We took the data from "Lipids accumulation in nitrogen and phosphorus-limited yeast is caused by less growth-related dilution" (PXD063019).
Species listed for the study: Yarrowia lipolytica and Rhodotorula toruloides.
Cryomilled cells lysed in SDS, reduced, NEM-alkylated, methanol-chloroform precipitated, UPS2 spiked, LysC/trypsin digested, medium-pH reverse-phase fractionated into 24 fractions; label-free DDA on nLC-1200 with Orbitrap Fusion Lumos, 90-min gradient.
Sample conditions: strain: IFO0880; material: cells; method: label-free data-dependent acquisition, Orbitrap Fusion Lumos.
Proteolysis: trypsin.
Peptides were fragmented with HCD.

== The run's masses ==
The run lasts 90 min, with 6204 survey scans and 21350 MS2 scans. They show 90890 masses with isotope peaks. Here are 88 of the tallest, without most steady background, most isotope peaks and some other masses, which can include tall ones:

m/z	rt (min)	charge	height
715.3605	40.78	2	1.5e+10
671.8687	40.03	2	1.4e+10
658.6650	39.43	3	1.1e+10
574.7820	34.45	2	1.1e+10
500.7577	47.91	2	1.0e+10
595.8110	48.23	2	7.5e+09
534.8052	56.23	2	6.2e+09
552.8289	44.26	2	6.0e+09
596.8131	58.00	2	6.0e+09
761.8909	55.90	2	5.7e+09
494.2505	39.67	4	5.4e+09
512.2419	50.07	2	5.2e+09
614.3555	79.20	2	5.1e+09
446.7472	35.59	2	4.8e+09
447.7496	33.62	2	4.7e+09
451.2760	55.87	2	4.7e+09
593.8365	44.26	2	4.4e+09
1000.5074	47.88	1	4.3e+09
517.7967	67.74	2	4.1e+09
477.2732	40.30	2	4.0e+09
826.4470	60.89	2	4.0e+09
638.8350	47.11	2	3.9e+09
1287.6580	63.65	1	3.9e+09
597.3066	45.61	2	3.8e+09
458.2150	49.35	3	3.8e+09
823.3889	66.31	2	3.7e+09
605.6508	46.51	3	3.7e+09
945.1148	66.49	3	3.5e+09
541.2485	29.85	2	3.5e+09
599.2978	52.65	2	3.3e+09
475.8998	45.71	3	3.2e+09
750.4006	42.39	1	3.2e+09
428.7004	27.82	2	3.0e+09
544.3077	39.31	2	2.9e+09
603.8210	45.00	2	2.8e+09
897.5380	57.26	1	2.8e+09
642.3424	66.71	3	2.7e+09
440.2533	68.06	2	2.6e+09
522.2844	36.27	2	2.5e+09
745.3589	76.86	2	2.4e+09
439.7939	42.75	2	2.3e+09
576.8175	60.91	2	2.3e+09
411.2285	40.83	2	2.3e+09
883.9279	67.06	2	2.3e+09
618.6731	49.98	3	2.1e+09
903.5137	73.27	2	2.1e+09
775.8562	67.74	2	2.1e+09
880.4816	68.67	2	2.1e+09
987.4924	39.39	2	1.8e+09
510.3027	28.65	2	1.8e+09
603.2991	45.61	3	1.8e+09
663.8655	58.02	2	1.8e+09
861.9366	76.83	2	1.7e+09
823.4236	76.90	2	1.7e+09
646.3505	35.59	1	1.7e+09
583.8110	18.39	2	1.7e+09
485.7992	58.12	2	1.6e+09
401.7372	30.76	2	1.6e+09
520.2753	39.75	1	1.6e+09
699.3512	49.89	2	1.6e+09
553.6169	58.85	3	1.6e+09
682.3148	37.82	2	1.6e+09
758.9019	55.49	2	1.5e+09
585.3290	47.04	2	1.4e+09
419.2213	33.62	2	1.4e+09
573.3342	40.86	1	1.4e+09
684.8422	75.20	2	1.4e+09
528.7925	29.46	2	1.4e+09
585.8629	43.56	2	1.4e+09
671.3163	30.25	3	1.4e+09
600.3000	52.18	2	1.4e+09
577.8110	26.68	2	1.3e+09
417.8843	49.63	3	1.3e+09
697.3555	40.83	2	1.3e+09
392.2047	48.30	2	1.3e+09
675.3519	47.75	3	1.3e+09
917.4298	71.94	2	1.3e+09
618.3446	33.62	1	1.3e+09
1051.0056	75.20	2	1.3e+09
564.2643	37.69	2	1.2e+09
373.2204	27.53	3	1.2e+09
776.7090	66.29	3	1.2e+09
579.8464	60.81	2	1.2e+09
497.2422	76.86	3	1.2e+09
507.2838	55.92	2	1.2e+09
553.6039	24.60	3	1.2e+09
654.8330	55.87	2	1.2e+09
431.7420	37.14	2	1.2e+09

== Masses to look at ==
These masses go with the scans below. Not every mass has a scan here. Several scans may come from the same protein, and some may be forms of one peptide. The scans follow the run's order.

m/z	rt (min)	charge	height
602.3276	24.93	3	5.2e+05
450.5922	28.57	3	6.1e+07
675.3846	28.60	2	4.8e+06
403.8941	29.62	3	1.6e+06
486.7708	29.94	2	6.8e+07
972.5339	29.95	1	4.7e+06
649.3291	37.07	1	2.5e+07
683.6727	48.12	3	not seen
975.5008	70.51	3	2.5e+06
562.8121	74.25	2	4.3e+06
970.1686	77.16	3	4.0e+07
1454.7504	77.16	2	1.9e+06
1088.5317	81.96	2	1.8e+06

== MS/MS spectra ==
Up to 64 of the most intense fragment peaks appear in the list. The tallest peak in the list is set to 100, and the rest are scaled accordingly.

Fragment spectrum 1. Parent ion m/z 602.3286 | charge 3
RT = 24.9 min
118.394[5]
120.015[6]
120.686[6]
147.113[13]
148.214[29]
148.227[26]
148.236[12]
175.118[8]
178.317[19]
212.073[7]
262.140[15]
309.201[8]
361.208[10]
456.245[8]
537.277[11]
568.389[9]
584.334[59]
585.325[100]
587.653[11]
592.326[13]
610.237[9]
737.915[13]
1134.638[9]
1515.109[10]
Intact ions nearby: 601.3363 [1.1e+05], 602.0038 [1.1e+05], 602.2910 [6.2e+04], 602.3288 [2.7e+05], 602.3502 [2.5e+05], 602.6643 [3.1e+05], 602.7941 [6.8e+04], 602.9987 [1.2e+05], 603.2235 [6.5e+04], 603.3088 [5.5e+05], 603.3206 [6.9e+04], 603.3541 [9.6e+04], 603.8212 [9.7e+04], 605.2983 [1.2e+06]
Peaks accounted for: none
Best match: no peptide assigned

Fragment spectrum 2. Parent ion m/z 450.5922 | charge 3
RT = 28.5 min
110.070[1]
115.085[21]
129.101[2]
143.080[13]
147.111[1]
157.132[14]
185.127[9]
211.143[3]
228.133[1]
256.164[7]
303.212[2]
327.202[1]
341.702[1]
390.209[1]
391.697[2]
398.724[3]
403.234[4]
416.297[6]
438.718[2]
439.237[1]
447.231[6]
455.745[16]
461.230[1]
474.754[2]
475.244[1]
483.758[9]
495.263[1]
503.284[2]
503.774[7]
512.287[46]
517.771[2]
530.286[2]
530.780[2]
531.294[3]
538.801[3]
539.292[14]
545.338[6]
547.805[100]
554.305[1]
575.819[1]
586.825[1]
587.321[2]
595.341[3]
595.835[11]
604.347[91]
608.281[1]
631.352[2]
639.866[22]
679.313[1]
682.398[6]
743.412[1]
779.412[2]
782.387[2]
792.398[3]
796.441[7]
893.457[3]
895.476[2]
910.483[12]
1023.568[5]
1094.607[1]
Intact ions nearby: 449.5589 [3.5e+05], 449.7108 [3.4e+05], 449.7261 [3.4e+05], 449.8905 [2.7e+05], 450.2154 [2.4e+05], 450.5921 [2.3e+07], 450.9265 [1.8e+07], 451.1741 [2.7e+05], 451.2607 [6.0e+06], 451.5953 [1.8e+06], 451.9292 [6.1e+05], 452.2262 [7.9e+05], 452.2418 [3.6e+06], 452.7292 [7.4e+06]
Peaks accounted for: immonium H = 110.07, a2 = 115.09, y1-H2O = 129.10, b2 = 143.08, y1 = 147.11, internal-AL-CO = 157.13, internal-AL = 185.13, internal-LN = 228.13, b3 = 256.16, y2 = 303.21, b4 = 327.20, y5++ = 341.70, y6-NH3++ = 390.21, y6++ = 398.72, y10+++ = 403.23, y3 = 416.30, y7-NH3++ = 447.23, y7++ = 455.75, y8-H2O++ = 503.28, y8-NH3++ = 503.77, y8++ = 512.29, y9-H2O++ = 538.80, y9-NH3++ = 539.29, y4 = 545.34, y9++ = 547.81, y10-H2O++ = 595.34, y10-NH3++ = 595.84, y10++ = 604.35, y11-NH3++ = 631.35, y11++ = 639.87, y5 = 682.40, y6-NH3 = 779.41, y6 = 796.44, y7-NH3 = 893.46, y7 = 910.48, y8 = 1023.57, y9 = 1094.61
Best match: AALALNNHELRK
Probability: 99%

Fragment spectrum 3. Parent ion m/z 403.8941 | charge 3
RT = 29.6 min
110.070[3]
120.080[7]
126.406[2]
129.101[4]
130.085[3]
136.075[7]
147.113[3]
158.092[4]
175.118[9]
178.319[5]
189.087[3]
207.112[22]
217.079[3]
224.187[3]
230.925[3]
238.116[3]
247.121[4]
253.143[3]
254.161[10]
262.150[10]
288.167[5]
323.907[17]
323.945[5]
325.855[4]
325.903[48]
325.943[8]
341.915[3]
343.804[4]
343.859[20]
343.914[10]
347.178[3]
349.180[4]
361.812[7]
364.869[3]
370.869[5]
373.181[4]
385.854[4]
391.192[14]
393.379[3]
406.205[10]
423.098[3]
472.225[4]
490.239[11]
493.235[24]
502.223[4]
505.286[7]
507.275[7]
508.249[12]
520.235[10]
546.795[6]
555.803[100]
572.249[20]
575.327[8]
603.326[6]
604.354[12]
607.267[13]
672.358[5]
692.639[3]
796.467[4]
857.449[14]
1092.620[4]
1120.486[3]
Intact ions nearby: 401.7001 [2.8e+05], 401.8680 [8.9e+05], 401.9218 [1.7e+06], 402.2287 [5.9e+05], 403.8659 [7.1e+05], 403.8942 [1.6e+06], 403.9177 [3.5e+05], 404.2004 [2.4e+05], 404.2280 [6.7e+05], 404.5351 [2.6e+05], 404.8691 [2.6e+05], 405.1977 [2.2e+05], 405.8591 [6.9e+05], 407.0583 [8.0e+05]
Peaks accounted for: y1-NH3 = 158.09, y1 = 175.12, y5-H2O++ = 238.12, y5++ = 247.12, y2 = 262.15, y3 = 349.18, y11+++ = 370.87, y4 = 406.21, y5 = 493.24, internal-PRPPG = 505.29, y10++ = 507.28, y11-H2O++ = 546.80, y11++ = 555.80, b6 = 604.35, y9 = 857.45
Best match: VPRPPGLSGSSR
Probability: 99%

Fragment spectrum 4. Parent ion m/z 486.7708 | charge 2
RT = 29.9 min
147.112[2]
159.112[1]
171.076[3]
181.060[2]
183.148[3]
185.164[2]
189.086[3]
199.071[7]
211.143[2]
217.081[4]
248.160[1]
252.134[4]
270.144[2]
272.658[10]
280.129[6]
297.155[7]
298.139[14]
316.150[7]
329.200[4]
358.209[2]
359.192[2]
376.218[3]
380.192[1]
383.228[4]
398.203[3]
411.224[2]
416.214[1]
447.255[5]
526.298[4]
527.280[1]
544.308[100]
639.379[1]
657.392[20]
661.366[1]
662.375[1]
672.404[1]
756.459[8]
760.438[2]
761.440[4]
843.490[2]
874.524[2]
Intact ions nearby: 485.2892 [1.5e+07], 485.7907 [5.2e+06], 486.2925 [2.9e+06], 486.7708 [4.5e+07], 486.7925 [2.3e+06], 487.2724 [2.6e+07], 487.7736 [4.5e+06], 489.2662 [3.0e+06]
Peaks accounted for: y1 = 147.11, internal-LP-CO = 183.15, a2 = 189.09, b2-H2O = 199.07, internal-LP = 211.14, b2 = 217.08, y2 = 248.16, y5++ = 272.66, internal-PAQ = 297.16, b3-H2O = 298.14, b3 = 316.15, y6++ = 329.20, y3-H2O = 358.21, y3-NH3 = 359.19, y3 = 376.22, internal-PAQT = 398.20, b4-H2O = 411.22, y4 = 447.26, y5-NH3 = 527.28, y5 = 544.31, y6-H2O = 639.38, y6 = 657.39, y7 = 756.46, y8 = 843.49
Best match: ESVLPAQTK
Probability: 99%

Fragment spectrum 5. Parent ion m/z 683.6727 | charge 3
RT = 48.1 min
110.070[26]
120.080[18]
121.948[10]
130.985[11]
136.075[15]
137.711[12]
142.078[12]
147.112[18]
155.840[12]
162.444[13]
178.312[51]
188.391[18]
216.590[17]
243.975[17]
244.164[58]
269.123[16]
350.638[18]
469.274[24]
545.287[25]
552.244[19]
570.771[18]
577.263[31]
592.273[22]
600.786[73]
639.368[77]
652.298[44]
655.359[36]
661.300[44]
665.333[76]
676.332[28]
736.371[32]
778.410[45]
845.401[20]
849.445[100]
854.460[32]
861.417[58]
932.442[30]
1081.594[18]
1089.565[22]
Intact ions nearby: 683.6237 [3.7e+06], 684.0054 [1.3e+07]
Peaks accounted for: immonium H = 110.07, y1 = 147.11, y2 = 244.16, internal-PGN = 269.12, y5 = 577.26, y12-NH3++ = 592.27, y12++ = 600.79, b6 = 665.33, y6 = 676.33, b7 = 778.41, b8 = 849.45, y8 = 861.42, y9 = 932.44
Best match: ILHDDALAPGNAGQVSDMPK
Probability: 90%

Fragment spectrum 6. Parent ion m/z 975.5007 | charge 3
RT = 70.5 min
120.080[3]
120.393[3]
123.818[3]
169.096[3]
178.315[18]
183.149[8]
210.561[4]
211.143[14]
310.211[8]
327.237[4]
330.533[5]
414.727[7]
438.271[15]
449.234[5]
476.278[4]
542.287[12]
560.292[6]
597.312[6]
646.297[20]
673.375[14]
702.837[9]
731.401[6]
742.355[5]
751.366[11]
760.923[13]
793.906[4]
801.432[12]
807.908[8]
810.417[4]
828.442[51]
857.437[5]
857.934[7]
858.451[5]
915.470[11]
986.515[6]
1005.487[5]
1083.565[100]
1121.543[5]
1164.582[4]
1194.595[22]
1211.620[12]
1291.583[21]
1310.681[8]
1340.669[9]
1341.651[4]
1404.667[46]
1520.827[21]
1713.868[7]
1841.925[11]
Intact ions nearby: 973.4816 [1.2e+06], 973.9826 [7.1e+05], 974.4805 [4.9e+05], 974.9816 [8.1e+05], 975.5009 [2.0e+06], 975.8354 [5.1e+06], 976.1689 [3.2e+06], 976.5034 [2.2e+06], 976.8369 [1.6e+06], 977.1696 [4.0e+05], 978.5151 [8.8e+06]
Peaks accounted for: immonium F = 120.08, internal-PA = 169.10, internal-LP-CO = 183.15, internal-LP = 211.14, internal-PLV = 310.21, y8++ = 414.73, internal-PLVQ = 438.27, y9-H2O++ = 449.23, y4 = 476.28, y11++ = 542.29, b6 = 560.29, y12-H2O++ = 597.31, b14++ = 646.30, b7 = 673.38, b15++ = 702.84, y7 = 731.40, b16-H2O++ = 742.36, b16++ = 751.37, y15++ = 760.92, b9 = 801.43, b17++ = 807.91, y8 = 828.44, b18++ = 857.44, b18++ isotope = 857.93, b10 = 858.45, y9 = 915.47, y10 = 986.52, b11 = 1005.49, y11 = 1083.57, y12-NH3 = 1194.60, y12 = 1211.62, b14 = 1291.58, y13 = 1310.68, y28-NH3++ = 1340.67, b15 = 1404.67, y15 = 1520.83, b18 = 1713.87, b19 = 1841.93
Best match: RAGGAFLGAGM[+15.9949]GNDLPLVQPASPPTGLESK
Probability: 99%

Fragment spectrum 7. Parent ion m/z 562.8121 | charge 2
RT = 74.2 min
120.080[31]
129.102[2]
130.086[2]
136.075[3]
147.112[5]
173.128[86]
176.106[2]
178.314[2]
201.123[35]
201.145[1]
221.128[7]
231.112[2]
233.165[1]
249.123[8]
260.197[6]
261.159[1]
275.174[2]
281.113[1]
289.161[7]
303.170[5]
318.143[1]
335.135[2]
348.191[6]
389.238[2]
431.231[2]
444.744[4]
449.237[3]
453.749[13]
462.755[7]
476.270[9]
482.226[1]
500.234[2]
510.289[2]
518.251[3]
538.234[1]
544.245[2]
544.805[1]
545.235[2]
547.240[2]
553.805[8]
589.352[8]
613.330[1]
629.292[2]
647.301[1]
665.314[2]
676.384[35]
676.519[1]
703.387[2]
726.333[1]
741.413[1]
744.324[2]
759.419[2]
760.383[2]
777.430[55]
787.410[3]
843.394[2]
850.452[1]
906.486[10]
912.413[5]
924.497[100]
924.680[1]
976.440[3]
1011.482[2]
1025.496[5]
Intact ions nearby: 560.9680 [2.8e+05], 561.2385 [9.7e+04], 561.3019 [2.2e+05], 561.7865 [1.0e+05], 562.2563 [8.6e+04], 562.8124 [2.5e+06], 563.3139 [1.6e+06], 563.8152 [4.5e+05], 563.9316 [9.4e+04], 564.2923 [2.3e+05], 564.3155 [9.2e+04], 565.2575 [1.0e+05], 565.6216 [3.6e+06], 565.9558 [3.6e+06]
Peaks accounted for: immonium F = 120.08, y1-H2O = 129.10, y1-NH3 = 130.09, y1 = 147.11, a2 = 173.13, b2 = 201.12, internal-FT-CO = 221.13, internal-FT-H2O = 231.11, internal-LF-CO = 233.17, internal-FT = 249.12, y2 = 260.20, internal-LF = 261.16, b3 = 348.19, y3 = 389.24, b4-H2O = 431.23, b4 = 449.24, y8-H2O++ = 453.75, y8++ = 462.76, y4 = 476.27, y9-H2O++ = 510.29, b5-H2O = 518.25, p-H2O++ = 553.81, y5 = 589.35, y6 = 676.38, y7-H2O = 759.42, y7 = 777.43, y8-H2O = 906.49, y8 = 924.50
Best match: SLFTSLSELK
Probability: 99%

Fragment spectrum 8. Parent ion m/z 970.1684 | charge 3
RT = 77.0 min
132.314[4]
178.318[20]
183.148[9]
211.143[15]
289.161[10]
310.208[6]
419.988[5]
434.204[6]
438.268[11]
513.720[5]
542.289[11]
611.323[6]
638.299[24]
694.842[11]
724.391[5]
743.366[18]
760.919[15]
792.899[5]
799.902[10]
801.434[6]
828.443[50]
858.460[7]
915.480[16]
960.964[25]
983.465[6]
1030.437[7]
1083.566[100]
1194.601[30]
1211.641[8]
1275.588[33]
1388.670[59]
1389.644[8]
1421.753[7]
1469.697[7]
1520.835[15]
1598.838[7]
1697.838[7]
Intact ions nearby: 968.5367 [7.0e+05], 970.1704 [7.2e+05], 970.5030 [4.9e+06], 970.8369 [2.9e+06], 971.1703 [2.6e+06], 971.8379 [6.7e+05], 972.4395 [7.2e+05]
Relative to scan 6, this peptide measures about 16.00 Da lighter. The peaks in common include scan 6's b10, y8, y9, y11, y11++, y12, y15 and y15++. Moved by the same mass, divided by the ion's charge: that scan's b14 to 1275.59, b14++ to 638.30, b15 to 1388.67, b15++ to 694.84, b16++ to 743.37.
Peaks accounted for: internal-LP-CO = 183.15, internal-LP = 211.14, internal-PLVQ = 438.27, y11++ = 542.29, b14++ = 638.30, b15++ = 694.84, b16++ = 743.37, y15++ = 760.92, b17++ = 799.90, b9 = 801.43, y8 = 828.44, b10 = 858.46, y9 = 915.48, y11 = 1083.57, y12-NH3 = 1194.60, y12 = 1211.64, b14 = 1275.59, b15 = 1388.67, y15 = 1520.84
Best match: RAGGAFLGAGMGNDLPLVQPASPPTGLESK
Probability: 90%

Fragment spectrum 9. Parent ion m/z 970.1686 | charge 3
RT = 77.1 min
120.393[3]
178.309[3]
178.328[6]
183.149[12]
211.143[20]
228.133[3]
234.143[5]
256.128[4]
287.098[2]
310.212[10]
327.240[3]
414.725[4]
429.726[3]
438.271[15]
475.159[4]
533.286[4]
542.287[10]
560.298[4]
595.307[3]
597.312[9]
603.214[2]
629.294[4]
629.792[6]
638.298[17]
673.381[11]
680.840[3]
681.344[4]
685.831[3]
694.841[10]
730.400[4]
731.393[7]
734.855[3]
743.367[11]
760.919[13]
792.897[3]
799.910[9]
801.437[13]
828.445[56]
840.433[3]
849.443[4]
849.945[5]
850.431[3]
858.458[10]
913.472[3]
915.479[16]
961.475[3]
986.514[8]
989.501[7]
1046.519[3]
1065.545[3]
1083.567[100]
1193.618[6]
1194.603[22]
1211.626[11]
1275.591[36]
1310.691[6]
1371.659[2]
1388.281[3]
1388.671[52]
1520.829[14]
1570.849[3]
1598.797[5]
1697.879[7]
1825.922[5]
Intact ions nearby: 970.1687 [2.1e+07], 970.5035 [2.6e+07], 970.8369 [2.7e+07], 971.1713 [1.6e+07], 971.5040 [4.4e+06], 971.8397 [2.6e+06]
The same precursor as scan 8 and at about the same time. The peaks in common include scan 8's b17++, y8, y9, y11, y11++, y12, y15 and y15++.
Peaks accounted for: internal-LP-CO = 183.15, internal-LP = 211.14, internal-VQ = 228.13, y2 = 234.14, internal-PAS = 256.13, internal-GND = 287.10, internal-PLV = 310.21, y8++ = 414.73, internal-PLVQ = 438.27, y11++ = 542.29, b6 = 560.30, internal-PPTGLE = 595.31, y12-H2O++ = 597.31, b14-H2O++ = 629.29, b14-H2O++ isotope = 629.79, b14++ = 638.30, b7 = 673.38, b15-H2O++ = 685.83, b15++ = 694.84, b8 = 730.40, y7 = 731.39, b16-NH3++ = 734.86, b16++ = 743.37, y15++ = 760.92, b17++ = 799.91, b9 = 801.44, y8 = 828.45, b18++ = 849.44, b18++ isotope = 849.95, b10 = 858.46, b19++ = 913.47, y9 = 915.48, y10 = 986.51, b11 = 989.50, b12 = 1046.52, y11 = 1083.57, y12-H2O = 1193.62, y12-NH3 = 1194.60, y12 = 1211.63, b14 = 1275.59, y13 = 1310.69, b15-NH3 = 1371.66, b15 = 1388.67, y15 = 1520.83, b17 = 1598.80, b18 = 1697.88, b19 = 1825.92
Best match: RAGGAFLGAGMGNDLPLVQPASPPTGLESK
Probability: 99%

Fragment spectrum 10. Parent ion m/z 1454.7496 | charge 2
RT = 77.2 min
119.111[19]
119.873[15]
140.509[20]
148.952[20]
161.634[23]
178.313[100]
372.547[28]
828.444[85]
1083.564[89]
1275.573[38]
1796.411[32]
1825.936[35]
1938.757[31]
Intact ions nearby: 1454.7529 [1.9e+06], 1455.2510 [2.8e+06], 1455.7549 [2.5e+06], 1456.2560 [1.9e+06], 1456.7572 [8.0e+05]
The same neutral mass as scan 9, in a different charge state and at about the same time. Recurring here: that scan's b14, b19, y8 and y11.
Peaks accounted for: y8 = 828.44, y11 = 1083.56, b14 = 1275.57, b19 = 1825.94
Best match: RAGGAFLGAGMGNDLPLVQPASPPTGLESK
Probability: 60%
Other possibilities: something unlisted (40%)

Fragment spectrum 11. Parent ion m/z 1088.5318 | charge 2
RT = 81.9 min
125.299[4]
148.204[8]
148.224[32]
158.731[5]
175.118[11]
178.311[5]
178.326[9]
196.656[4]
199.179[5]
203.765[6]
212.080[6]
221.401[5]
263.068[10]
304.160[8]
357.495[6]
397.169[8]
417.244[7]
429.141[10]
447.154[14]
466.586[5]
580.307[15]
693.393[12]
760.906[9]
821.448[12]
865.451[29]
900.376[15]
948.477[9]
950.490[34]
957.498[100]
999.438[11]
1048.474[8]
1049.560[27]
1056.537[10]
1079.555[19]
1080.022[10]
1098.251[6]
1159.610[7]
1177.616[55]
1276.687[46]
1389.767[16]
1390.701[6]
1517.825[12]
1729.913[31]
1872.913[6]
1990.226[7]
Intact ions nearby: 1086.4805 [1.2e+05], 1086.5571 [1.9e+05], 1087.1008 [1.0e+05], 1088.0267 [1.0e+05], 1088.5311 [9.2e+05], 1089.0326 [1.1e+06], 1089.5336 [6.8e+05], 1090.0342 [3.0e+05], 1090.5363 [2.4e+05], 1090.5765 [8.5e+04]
Peaks accounted for: y1 = 175.12, b2 = 263.07, y2 = 304.16, internal-DPSP = 397.17, y3 = 417.24, b4-H2O = 429.14, b4 = 447.15, y4 = 580.31, y5 = 693.39, y6 = 821.45, y14++ = 865.45, b8 = 900.38, y7 = 950.49, y16++ = 957.50, b9 = 999.44, y8 = 1049.56, p-CH4SO++ = 1056.54, p-NH3++ = 1080.02, y9-H2O = 1159.61, y9 = 1177.62, y10 = 1276.69, y11 = 1389.77, y12 = 1517.83, y14 = 1729.91, b16 = 1872.91
Best match: M[+15.9949]DPSPDQLVQVEQLYLER
Probability: 99%

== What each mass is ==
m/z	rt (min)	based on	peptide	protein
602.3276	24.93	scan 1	unknown	-
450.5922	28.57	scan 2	AALALNNHELRK	U4/U6 snRNA-associated-splicing factor PRP24 (A0A2S9ZXG1)
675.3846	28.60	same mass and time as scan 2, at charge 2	AALALNNHELRK	U4/U6 snRNA-associated-splicing factor PRP24 (A0A2S9ZXG1)
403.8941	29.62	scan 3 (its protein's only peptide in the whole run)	VPRPPGLSGSSR	BY PROTMAP: gi|472585244|gb|EMS22810.1| peptidase cysteine/serine, trypsin-like protein [Rhodosporidium toruloides NP11] gi|647399986|emb|CDR45032.1| RHTO0S10e04324g1_1 [Rhodosporidium toruloides] (A0A0K3CG03) (rests on one peptide)
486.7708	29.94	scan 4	ESVLPAQTK	U4/U6 snRNA-associated-splicing factor PRP24 (A0A2S9ZXG1)
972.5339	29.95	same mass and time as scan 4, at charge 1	ESVLPAQTK	U4/U6 snRNA-associated-splicing factor PRP24 (A0A2S9ZXG1)
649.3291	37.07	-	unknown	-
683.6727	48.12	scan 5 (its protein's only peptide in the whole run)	ILHDDALAPGNAGQVSDMPK	Uncharacterized protein (A0A2T0A656) (rests on one peptide)
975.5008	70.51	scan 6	RAGGAFLGAGM[+15.9949]GNDLPLVQPASPPTGLESK	FGENESH: predicted gene_16.167 protein (A0A0K3CS11)
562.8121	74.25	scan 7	SLFTSLSELK	FGENESH: predicted gene_16.167 protein (A0A0K3CS11)
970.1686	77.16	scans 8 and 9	RAGGAFLGAGMGNDLPLVQPASPPTGLESK	FGENESH: predicted gene_16.167 protein (A0A0K3CS11)
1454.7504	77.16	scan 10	RAGGAFLGAGMGNDLPLVQPASPPTGLESK (uncertain)	FGENESH: predicted gene_16.167 protein (A0A0K3CS11), if the peptide is right
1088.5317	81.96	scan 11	M[+15.9949]DPSPDQLVQVEQLYLER	U4/U6 snRNA-associated-splicing factor PRP24 (A0A2S9ZXG1)

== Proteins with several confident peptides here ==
- Scans 2, 4 and 11: 3 peptides of U4/U6 snRNA-associated-splicing factor PRP24 (AAT19DRAFT_11173, A0A2S9ZXG1). These scans cover residues 197-214, 670-678 and 842-853 of its 1049 residues.
- Scans 6, 7, 8 and 9: 2 peptides of FGENESH: predicted gene_16.167 protein (FGENESH: predicted gene_16.167, A0A0K3CS11). These scans cover residues 1228-1237 and 1348-1377 of its 2360 residues. Scan 10 may belong here too.